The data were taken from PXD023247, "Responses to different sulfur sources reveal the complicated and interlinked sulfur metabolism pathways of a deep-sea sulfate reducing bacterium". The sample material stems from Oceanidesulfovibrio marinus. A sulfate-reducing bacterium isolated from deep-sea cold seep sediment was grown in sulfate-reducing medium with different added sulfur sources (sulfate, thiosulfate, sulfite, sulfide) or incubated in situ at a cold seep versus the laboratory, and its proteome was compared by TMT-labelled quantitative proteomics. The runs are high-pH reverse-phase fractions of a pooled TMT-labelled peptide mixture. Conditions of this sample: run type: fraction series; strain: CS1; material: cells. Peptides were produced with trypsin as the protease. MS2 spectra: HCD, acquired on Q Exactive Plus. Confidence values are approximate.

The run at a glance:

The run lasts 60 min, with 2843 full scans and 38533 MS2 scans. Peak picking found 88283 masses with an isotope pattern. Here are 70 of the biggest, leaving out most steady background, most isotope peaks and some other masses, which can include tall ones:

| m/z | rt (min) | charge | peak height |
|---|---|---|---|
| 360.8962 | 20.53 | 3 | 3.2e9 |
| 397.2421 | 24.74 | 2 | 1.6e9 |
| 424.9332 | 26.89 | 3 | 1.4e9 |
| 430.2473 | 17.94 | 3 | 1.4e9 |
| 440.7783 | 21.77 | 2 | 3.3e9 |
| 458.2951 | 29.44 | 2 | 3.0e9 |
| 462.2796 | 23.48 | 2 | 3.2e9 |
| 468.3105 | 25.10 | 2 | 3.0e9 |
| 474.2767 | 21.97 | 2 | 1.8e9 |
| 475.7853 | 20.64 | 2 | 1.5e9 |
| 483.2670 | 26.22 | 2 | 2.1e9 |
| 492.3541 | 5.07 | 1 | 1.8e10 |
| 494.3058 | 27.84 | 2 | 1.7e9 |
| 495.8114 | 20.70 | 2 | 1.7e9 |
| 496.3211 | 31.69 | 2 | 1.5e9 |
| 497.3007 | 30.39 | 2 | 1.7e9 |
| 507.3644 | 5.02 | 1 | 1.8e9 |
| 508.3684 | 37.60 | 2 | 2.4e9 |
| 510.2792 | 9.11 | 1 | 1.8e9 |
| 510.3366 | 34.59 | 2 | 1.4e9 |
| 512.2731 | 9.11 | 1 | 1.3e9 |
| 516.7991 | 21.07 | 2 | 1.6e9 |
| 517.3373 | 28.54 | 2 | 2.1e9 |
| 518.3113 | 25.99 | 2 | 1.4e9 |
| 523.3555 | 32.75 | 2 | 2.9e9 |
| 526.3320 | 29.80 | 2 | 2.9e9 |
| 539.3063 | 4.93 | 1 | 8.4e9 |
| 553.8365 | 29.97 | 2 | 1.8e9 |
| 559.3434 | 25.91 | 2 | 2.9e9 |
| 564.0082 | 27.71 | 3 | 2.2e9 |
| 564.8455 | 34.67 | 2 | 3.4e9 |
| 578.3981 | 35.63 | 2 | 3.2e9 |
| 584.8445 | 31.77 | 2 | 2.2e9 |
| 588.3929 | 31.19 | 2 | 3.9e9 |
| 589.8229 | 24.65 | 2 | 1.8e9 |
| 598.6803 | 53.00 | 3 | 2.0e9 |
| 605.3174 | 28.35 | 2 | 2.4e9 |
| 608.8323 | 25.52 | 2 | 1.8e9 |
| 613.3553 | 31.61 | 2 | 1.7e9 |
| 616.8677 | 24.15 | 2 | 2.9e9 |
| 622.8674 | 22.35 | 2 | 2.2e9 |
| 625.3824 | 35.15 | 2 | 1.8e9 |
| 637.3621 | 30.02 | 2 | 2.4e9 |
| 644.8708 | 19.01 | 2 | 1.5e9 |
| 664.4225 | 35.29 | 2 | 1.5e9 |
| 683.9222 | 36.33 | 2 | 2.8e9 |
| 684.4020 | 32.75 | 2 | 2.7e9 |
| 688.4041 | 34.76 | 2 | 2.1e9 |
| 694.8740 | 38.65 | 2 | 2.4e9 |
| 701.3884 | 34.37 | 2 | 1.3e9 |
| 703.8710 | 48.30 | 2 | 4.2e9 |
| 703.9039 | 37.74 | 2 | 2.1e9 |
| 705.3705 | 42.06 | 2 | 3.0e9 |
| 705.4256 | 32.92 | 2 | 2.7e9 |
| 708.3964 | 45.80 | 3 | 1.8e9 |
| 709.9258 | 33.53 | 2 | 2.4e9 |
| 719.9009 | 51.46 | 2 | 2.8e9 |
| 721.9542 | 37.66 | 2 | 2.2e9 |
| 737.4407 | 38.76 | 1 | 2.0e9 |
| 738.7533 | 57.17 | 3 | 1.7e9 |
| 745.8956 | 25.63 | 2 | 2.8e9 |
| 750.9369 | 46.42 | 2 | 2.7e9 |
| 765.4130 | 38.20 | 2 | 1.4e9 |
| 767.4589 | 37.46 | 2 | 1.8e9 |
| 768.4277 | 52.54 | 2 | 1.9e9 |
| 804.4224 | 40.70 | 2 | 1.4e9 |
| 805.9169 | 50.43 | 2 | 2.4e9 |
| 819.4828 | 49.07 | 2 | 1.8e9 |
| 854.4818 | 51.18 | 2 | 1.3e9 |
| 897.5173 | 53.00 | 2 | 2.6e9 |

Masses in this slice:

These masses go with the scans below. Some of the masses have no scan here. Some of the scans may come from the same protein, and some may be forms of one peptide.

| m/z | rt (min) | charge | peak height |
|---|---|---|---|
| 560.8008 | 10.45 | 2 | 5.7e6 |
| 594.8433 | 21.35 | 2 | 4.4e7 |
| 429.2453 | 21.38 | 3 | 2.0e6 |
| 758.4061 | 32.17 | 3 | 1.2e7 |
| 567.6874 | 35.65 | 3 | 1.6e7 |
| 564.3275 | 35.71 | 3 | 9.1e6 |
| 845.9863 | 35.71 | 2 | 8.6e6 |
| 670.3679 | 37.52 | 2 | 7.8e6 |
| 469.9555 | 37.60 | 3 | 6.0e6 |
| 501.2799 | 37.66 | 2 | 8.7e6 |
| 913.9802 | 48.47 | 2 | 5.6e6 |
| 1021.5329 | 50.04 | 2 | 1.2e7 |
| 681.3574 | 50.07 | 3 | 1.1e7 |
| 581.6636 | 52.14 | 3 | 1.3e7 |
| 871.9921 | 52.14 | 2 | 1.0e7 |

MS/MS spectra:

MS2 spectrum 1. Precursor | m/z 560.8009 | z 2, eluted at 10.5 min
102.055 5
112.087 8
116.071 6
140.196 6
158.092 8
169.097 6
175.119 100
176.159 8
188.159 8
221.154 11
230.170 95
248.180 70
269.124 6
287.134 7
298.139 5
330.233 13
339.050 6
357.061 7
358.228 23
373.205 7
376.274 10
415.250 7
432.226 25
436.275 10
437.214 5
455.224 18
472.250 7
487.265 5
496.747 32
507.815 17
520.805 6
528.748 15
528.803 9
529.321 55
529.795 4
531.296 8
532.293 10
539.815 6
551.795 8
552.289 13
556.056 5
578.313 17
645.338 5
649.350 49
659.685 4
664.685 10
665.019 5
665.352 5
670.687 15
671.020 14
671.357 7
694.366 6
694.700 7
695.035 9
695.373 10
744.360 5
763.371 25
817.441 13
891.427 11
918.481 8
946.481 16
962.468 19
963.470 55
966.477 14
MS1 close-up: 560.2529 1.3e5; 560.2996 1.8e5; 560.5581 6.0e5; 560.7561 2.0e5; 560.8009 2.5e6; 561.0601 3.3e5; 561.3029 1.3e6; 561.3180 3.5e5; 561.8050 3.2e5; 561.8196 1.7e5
Best hit: (tmt)-QGYAPAER, 0.99
Protein: SEL1-like repeat protein (E8L03_04205, A0ABX6NC54)
Peak identities: 175.119 y1, 472.250 y4, 763.371 y7, 358.228 b1, 415.250 b2, 578.313 b3, 649.350 b4, 817.441 b6, 946.481 b7, 158.092 y1-NH3, 287.134 y2-NH3, 455.224 y4-NH3, 330.233 a1, 918.481 a7, 551.795 precursor-H2O^2, 552.289 precursor-NH3^2, 298.139 internal PAE, 102.055 Imm-E, 112.087 Imm-R-NH3, 230.170 tag ion

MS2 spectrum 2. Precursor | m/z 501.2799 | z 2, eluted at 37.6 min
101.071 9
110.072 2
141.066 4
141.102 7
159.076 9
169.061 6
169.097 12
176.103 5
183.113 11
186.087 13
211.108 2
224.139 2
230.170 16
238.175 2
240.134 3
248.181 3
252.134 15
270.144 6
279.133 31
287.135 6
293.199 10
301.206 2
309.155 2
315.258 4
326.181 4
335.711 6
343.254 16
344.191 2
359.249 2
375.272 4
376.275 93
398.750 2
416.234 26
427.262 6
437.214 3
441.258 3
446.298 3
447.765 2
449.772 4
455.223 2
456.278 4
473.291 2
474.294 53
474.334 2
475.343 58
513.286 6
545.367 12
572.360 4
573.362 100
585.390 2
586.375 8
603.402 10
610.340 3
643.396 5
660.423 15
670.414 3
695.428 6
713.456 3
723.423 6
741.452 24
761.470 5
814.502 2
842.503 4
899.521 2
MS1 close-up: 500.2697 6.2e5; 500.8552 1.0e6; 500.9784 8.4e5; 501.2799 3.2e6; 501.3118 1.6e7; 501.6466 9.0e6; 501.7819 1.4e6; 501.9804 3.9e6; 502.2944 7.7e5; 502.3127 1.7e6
Best hit: (tmt)-ADPPIPY, 0.40
Protein: Tetratricopeptide repeat protein (E8L03_18145, A0ABX6NKH8), if the peptide is right
Peak identities: 279.133 y2, 301.206 b1, 416.234 b2, 513.286 b3, 610.340 b4, 723.423 b5, 695.428 a5, 230.170 tag ion

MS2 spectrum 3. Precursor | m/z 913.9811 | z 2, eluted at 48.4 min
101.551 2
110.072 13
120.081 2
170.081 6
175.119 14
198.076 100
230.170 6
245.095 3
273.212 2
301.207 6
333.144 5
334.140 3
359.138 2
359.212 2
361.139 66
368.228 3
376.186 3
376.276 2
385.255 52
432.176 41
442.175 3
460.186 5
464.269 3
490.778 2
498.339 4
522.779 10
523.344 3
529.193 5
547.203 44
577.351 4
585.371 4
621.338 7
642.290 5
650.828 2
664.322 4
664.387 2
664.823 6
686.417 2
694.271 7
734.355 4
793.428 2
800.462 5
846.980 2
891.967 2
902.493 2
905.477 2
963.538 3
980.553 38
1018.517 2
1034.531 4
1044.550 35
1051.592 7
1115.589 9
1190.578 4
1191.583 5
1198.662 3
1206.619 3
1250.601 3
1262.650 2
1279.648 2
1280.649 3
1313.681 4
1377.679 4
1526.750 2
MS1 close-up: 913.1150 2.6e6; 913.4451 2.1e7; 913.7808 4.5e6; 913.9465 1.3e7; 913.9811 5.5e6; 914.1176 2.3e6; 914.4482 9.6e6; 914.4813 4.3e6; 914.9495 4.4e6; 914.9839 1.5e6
Best hit: (tmt)-AYLSEGIQDMLTTR, 0.80
Protein: VCBS repeat-containing protein (E8L03_15220, A0ABX6NKH0), if the peptide is right
Peak identities: 175.119 y1, 621.338 y5, 1034.531 y9, 1250.601 y11, 1526.750 y13, 301.207 b1, 464.269 b2, 577.351 b3, 664.387 b4, 793.428 b5, 963.538 b7, 1206.619 b9, 273.212 a1, 230.170 tag ion

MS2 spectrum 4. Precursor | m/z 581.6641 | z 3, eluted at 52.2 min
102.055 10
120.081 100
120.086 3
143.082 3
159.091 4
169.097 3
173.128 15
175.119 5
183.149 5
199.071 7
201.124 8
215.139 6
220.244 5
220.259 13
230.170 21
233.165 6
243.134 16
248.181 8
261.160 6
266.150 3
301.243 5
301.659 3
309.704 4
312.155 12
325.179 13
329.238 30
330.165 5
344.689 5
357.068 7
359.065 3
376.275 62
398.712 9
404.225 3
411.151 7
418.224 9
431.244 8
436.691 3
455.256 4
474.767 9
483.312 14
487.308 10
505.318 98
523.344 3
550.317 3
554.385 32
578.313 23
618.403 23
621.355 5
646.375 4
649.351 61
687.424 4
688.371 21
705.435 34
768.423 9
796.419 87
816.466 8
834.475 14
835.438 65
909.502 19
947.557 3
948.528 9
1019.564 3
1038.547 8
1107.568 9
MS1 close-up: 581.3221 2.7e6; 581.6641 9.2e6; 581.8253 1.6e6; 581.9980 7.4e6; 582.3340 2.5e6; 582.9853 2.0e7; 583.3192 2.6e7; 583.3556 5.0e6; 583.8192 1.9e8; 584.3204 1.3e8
Best hit: (tmt)-SNFAFLESLEK(tmt), 0.99
Protein: Tetratricopeptide repeat protein (E8L03_18145, A0ABX6NKH8)
Peak identities: 376.275 y1, 505.318 y2, 618.403 y3, 309.704 y3^2, 705.435 y4, 834.475 y5, 947.557 y6, 431.244 b2, 578.313 b3, 649.351 b4, 796.419 b5, 909.502 b6, 1038.547 b7, 487.308 y2-H2O, 687.424 y4-H2O, 816.466 y5-H2O, 1107.568 b8-H2O, 550.317 a3, 621.355 a4, 768.423 a5, 173.128 internal SL-CO, 201.124 internal SL, 215.139 internal LE-CO, 233.165 internal FL-CO, 243.134 internal LE, 261.160 internal FL, 312.155 internal LES-H2O, 330.165 internal LES, 102.055 Imm-E, 120.081 Imm-F, 230.170 tag ion

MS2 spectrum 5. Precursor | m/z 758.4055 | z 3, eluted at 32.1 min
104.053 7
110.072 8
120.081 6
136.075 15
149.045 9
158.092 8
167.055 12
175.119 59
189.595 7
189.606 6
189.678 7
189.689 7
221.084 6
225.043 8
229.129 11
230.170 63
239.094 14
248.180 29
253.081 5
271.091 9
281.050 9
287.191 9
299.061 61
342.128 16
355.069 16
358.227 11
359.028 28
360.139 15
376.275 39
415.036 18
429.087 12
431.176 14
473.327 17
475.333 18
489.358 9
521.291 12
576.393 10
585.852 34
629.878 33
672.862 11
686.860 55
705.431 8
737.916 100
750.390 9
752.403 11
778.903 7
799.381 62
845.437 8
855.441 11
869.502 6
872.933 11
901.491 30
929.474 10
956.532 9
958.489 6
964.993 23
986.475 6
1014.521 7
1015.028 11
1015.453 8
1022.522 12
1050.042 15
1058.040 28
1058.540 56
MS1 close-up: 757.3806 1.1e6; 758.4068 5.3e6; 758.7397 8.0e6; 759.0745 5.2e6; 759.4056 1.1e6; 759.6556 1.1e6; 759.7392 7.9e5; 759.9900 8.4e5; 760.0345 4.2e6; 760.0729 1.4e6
Best hit: (tmt)-GAYYDSEK(tmt)PSMGLAVAR, 0.99
Protein: Homoserine O-acetyltransferase (metXA, A0ABX6NGB7)
Peak identities: 175.119 y1, 901.491 y9, 629.878 y10^2, 737.916 y12^2, 958.489 y15^2, 287.191 b1, 358.227 b2, 521.291 b3, 799.381 b5, 1015.453 b7, 686.860 b8^2, 778.903 b10^2, 872.933 b12^2, 929.474 b13^2, 964.993 b14^2, 1014.521 b15^2, 1050.042 b16^2, 158.092 y1-NH3, 229.129 y2-NH3, 752.403 precursor-H2O^3, 104.053 Imm-M, 136.075 Imm-Y, 230.170 tag ion, 1015.028 b15^2 isotope

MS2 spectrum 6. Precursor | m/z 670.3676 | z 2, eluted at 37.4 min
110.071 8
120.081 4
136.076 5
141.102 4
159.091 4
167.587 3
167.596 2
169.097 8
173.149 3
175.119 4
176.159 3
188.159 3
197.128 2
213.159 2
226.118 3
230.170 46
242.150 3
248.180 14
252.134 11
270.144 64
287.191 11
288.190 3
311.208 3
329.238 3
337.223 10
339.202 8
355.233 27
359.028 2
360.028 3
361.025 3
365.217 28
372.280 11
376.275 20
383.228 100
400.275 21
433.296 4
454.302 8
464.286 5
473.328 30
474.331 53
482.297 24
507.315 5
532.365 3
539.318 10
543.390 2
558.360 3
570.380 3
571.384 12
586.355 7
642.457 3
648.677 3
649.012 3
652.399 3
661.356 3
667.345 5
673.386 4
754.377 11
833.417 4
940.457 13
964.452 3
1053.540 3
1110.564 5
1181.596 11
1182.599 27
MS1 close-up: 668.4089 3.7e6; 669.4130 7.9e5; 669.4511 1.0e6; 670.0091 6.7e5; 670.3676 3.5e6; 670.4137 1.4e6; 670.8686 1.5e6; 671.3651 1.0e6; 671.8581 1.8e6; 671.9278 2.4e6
Best hit: (tmt)-GIWSC(cam)MK(tmt), 0.99
Protein: SDR family oxidoreductase (E8L03_01945, A0ABX6NC63)
Peak identities: 376.275 y1, 507.315 y2, 667.345 y3, 754.377 y4, 940.457 y5, 1053.540 y6, 287.191 b1, 400.275 b2, 586.355 b3, 673.386 b4, 833.417 b5, 964.452 b6, 372.280 a2, 558.360 a3, 661.356 precursor-H2O^2, 159.091 Imm-W, 230.170 tag ion

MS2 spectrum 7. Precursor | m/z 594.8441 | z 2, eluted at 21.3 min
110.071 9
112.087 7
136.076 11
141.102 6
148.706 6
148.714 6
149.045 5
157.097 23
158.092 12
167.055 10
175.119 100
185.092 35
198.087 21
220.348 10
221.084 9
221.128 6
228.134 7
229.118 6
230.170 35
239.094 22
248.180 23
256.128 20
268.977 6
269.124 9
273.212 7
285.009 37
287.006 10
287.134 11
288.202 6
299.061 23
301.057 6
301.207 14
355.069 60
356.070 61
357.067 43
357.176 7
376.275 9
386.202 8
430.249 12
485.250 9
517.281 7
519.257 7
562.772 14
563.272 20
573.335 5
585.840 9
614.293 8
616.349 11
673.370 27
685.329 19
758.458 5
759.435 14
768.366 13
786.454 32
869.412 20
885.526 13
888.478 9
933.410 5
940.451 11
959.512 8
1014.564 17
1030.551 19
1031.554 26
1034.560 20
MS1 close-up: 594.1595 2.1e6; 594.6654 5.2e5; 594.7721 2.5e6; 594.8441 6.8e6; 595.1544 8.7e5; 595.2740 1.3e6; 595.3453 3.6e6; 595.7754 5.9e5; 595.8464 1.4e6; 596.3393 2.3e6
Best hit: (tmt)-AESVGIVER, 0.99
Protein: Homoserine O-acetyltransferase (metXA, A0ABX6NGB7)
Peak identities: 175.119 y1, 573.335 y5, 759.435 y7, 888.478 y8, 301.207 b1, 430.249 b2, 517.281 b3, 616.349 b4, 673.370 b5, 786.454 b6, 885.526 b7, 1014.564 b8, 158.092 y1-NH3, 287.134 y2-NH3, 386.202 y3-NH3, 273.212 a1, 758.458 a6, 585.840 precursor-H2O^2, 112.087 Imm-R-NH3, 230.170 tag ion

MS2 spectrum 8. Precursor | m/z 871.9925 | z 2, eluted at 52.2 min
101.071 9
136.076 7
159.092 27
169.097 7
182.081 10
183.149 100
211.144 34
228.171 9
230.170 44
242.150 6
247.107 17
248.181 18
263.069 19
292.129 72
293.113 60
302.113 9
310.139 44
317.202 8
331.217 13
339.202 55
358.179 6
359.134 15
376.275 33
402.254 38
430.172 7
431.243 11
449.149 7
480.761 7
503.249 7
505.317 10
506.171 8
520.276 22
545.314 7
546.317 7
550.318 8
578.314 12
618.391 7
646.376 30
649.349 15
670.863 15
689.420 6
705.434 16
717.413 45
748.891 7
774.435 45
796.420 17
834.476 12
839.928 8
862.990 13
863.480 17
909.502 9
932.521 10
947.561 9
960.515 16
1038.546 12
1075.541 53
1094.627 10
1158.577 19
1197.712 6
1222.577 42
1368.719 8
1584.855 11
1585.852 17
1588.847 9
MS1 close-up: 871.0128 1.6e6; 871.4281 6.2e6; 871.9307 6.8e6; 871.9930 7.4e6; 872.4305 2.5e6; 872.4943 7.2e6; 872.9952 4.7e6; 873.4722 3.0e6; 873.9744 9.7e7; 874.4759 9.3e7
Same neutral mass as scan 4, at another charge and at about the same time. Recurring here: that scan's b5, b6, b7, y1, y2, y4, y5 and y6.
Best hit: (tmt)-SNFAFLESLEK(tmt), 0.99
Protein: Tetratricopeptide repeat protein (E8L03_18145, A0ABX6NKH8)
Peak identities: 376.275 y1, 505.317 y2, 705.434 y4, 834.476 y5, 947.561 y6, 1094.627 y7, 317.202 b1, 431.243 b2, 578.314 b3, 649.349 b4, 796.420 b5, 909.502 b6, 1038.546 b7, 550.318 a3, 862.990 precursor-H2O^2, 863.480 precursor-NH3^2, 230.170 tag ion

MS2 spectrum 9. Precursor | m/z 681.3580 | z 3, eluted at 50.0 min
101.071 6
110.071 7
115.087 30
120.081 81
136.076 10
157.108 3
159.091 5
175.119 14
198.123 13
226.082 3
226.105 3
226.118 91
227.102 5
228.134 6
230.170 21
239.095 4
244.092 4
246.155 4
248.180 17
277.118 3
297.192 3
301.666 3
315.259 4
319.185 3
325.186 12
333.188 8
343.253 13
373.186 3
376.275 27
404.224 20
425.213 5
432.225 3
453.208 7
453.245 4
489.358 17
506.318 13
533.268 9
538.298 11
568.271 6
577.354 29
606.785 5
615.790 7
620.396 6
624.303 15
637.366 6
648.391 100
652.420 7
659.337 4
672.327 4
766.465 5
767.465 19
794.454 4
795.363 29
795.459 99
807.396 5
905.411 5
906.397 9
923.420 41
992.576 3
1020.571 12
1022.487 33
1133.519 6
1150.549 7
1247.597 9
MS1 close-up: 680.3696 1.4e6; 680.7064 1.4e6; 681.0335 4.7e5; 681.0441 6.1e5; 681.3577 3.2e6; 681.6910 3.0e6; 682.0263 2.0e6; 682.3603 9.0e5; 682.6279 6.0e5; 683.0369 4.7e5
Best hit: (tmt)-LYAAFPQVQDFEASAR, 0.99
Protein: SEL1-like repeat protein (E8L03_04205, A0ABX6NC54)
Peak identities: 175.119 y1, 246.155 y2, 333.188 y3, 404.224 y4, 533.268 y5, 795.363 y7, 923.420 y8, 1022.487 y9, 1150.549 y10, 1247.597 y11, 624.303 y11^2, 343.253 b1, 506.318 b2, 577.354 b3, 648.391 b4, 795.459 b5, 1020.571 b7, 157.108 y1-H2O, 905.411 y8-H2O, 906.397 y8-NH3, 453.208 y8-H2O^2, 1133.519 y10-NH3, 615.790 y11-NH3^2, 315.259 a1, 620.396 a4, 767.465 a5, 992.576 a7, 198.123 internal PQ-CO, 226.118 internal PQ, 228.134 internal QV, 244.092 internal QD, 277.118 internal FE, 325.186 internal PQV, 373.186 internal FPQ, 453.245 internal PQVQ, 568.271 internal PQVQD, 101.071 Imm-Q, 120.081 Imm-F, 136.076 Imm-Y, 230.170 tag ion

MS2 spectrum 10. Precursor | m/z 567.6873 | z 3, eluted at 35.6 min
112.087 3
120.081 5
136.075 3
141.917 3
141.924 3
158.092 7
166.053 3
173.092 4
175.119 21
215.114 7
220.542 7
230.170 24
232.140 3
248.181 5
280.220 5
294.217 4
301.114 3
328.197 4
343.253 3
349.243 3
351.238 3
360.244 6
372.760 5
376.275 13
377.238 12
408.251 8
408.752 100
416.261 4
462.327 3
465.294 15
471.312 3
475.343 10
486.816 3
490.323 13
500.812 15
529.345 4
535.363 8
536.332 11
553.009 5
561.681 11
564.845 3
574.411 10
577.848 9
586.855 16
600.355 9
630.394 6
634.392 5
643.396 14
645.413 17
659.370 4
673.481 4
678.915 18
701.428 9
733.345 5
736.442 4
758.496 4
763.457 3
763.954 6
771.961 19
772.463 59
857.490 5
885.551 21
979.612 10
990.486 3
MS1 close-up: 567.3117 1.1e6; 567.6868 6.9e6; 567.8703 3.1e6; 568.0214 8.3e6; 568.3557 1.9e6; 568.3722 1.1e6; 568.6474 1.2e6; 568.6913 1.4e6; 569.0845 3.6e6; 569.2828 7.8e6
Best hit: (tmt)-K(tmt)NDLAATLALGR, 0.99
Protein: SEL1-like repeat protein (E8L03_04205, A0ABX6NC54)
Peak identities: 175.119 y1, 232.140 y2, 416.261 y4, 529.345 y5, 630.394 y6, 701.428 y7, 772.463 y8, 885.551 y9, 294.217 b1^2, 351.238 b2^2, 408.752 b3^2, 465.294 b4^2, 500.812 b5^2, 536.332 b6^2, 586.855 b7^2, 643.396 b8^2, 678.915 b9^2, 158.092 y1-NH3, 215.114 y2-NH3, 328.197 y3-NH3, 577.848 b7-H2O^2, 634.392 b8-H2O^2, 673.481 a2, 561.681 precursor-H2O^3, 173.092 internal AT, 112.087 Imm-R-NH3, 230.170 tag ion

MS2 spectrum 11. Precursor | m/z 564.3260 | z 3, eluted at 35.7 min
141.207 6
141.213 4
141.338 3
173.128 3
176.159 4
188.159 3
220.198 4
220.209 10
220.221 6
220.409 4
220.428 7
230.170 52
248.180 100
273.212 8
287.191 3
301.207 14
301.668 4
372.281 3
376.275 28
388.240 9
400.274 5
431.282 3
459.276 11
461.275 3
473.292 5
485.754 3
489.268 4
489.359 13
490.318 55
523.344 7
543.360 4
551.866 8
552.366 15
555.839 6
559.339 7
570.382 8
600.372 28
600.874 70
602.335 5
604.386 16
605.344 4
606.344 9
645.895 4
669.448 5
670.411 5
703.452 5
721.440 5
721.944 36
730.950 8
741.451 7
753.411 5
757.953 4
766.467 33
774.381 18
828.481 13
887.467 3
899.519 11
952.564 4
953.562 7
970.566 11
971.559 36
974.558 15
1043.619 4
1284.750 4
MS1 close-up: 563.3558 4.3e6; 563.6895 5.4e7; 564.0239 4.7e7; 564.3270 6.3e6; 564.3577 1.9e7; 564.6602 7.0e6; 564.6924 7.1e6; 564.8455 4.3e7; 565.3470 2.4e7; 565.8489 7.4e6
Best hit: (tmt)-TAAEGDLTVDIK(tmt), 0.90
Protein: Chemotaxis protein (DQK91_20295, A0A6P1ZBX9)
Peak identities: 376.275 y1, 489.359 y2, 604.386 y3, 703.452 y4, 473.292 b3, 602.335 b4, 774.381 b6, 887.467 b7, 230.170 tag ion

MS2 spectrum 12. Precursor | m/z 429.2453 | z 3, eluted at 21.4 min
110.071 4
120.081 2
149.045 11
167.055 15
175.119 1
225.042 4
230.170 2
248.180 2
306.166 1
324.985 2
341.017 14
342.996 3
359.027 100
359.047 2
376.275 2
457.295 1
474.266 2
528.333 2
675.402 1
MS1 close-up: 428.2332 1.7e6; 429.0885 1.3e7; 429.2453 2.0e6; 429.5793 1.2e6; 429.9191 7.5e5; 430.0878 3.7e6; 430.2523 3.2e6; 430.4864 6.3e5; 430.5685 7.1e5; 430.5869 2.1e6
Best hit: (tmt)-NIAFHEVAR, 0.90
Protein: Homoserine O-acetyltransferase (metXA, A0ABX6NGB7)
Peak identities: 175.119 y1, 474.266 y4, 306.166 y5^2, 457.295 b2, 528.333 b3, 675.402 b4, 110.071 Imm-H, 120.081 Imm-F, 230.170 tag ion

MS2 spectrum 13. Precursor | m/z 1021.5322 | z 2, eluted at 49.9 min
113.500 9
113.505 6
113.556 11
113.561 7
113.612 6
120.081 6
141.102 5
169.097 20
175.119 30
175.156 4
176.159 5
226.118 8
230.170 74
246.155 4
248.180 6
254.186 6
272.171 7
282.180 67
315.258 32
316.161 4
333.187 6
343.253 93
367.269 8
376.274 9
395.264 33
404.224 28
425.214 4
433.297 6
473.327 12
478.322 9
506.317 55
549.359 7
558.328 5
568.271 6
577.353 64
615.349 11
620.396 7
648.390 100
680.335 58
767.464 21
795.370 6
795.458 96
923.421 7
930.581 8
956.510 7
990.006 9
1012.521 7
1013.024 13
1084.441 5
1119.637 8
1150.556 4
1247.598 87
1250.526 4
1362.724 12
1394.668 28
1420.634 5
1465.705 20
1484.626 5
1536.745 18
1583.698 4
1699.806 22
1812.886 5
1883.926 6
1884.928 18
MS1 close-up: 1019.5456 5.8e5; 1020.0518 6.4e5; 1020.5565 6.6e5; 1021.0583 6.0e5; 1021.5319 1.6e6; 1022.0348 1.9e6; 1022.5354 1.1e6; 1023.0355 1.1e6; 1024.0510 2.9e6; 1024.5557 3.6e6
Same neutral mass as scan 9, in a different charge state and at about the same time. Recurring here: that scan's b5, y1, y2, y3, y4, y8, y10 and y11.
Best hit: (tmt)-LYAAFPQVQDFEASAR, 0.99
Protein: SEL1-like repeat protein (E8L03_04205, A0ABX6NC54)
Peak identities: 175.119 y1, 246.155 y2, 333.187 y3, 404.224 y4, 680.335 y6, 923.421 y8, 1150.556 y10, 1247.598 y11, 1394.668 y12, 1465.705 y13, 1536.745 y14, 1699.806 y15, 343.253 b1, 506.317 b2, 577.353 b3, 648.390 b4, 795.458 b5, 1119.637 b8, 1362.724 b10, 316.161 y3-NH3, 315.258 a1, 478.322 a2, 549.359 a3, 620.396 a4, 767.464 a5, 1012.521 precursor-H2O^2, 1013.024 precursor-NH3^2, 226.118 internal PQ, 568.271 internal PQVQD, 120.081 Imm-F, 230.170 tag ion

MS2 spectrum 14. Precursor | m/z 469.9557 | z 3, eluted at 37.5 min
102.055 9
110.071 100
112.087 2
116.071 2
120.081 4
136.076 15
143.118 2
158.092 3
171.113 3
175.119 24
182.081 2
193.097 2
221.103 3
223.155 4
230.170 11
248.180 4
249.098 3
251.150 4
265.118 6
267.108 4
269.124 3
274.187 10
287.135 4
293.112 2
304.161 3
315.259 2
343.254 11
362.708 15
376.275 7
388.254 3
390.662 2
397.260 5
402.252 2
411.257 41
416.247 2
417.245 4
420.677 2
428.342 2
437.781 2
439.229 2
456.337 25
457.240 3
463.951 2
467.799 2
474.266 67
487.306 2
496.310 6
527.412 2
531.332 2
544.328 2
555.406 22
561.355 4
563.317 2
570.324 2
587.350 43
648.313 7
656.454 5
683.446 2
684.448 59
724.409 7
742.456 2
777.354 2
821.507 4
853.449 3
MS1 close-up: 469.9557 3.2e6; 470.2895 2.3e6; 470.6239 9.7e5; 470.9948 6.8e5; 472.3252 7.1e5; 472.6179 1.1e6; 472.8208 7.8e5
Best hit: (tmt)-LLVEHLGIER, 0.99
Protein: Homoserine O-acetyltransferase (metXA, A0ABX6NGB7)
Peak identities: 175.119 y1, 304.161 y2, 417.245 y3, 474.266 y4, 587.350 y5, 724.409 y6, 362.708 y6^2, 853.449 y7, 343.254 b1, 456.337 b2, 555.406 b3, 684.448 b4, 821.507 b5, 411.257 b5^2, 467.799 b6^2, 496.310 b7^2, 158.092 y1-NH3, 287.135 y2-NH3, 457.240 y4-NH3, 570.324 y5-NH3, 402.252 b5-H2O^2, 487.306 b7-H2O^2, 315.259 a1, 428.342 a2, 527.412 a3, 656.454 a4, 463.951 precursor-H2O^3, 143.118 internal LG-CO, 171.113 internal LG, 223.155 internal HL-CO, 249.098 internal EH-H2O, 251.150 internal HL, 267.108 internal EH, 102.055 Imm-E, 110.071 Imm-H, 112.087 Imm-R-NH3, 230.170 tag ion

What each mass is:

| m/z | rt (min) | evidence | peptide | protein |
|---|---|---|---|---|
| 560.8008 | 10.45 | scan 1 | (tmt)-QGYAPAER | SEL1-like repeat protein (A0ABX6NC54) |
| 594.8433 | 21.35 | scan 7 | (tmt)-AESVGIVER | metXA |
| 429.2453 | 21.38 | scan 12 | (tmt)-NIAFHEVAR | metXA |
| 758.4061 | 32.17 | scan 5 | (tmt)-GAYYDSEK(tmt)PSMGLAVAR | metXA |
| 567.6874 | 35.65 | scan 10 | (tmt)-K(tmt)NDLAATLALGR | SEL1-like repeat protein (A0ABX6NC54) |
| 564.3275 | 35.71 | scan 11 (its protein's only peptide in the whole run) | (tmt)-TAAEGDLTVDIK(tmt) | Chemotaxis protein (A0A6P1ZBX9) (rests on one peptide) |
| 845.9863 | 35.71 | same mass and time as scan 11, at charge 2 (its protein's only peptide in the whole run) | (tmt)-TAAEGDLTVDIK(tmt) | Chemotaxis protein (A0A6P1ZBX9) (rests on one peptide) |
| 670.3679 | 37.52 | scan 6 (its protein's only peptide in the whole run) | (tmt)-GIWSC(cam)MK(tmt) | SDR family oxidoreductase (A0ABX6NC63) (rests on one peptide) |
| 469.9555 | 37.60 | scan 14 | (tmt)-LLVEHLGIER | metXA |
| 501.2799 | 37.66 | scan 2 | (tmt)-ADPPIPY (only a guess) | Tetratricopeptide repeat protein (A0ABX6NKH8), if the peptide is right |
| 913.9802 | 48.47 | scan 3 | (tmt)-AYLSEGIQDMLTTR (uncertain) | VCBS repeat-containing protein (A0ABX6NKH0), if the peptide is right |
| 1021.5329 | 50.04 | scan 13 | (tmt)-LYAAFPQVQDFEASAR | SEL1-like repeat protein (A0ABX6NC54) |
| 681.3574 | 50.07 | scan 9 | (tmt)-LYAAFPQVQDFEASAR | SEL1-like repeat protein (A0ABX6NC54) |
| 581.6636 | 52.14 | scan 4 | (tmt)-SNFAFLESLEK(tmt) | Tetratricopeptide repeat protein (A0ABX6NKH8) |
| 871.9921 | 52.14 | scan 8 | (tmt)-SNFAFLESLEK(tmt) | Tetratricopeptide repeat protein (A0ABX6NKH8) |

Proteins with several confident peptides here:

- Scans 1, 9, 10 and 13: 3 peptides of SEL1-like repeat protein (E8L03_04205, A0ABX6NC54). These scans cover residues 93-100 and 130-157 of its 257 residues.
- Scans 5, 7, 12 and 14: 4 peptides of Homoserine O-acetyltransferase (metXA, A0ABX6NGB7). These scans cover residues 12-20, 148-157, 198-206 and 218-234 of its 405 residues.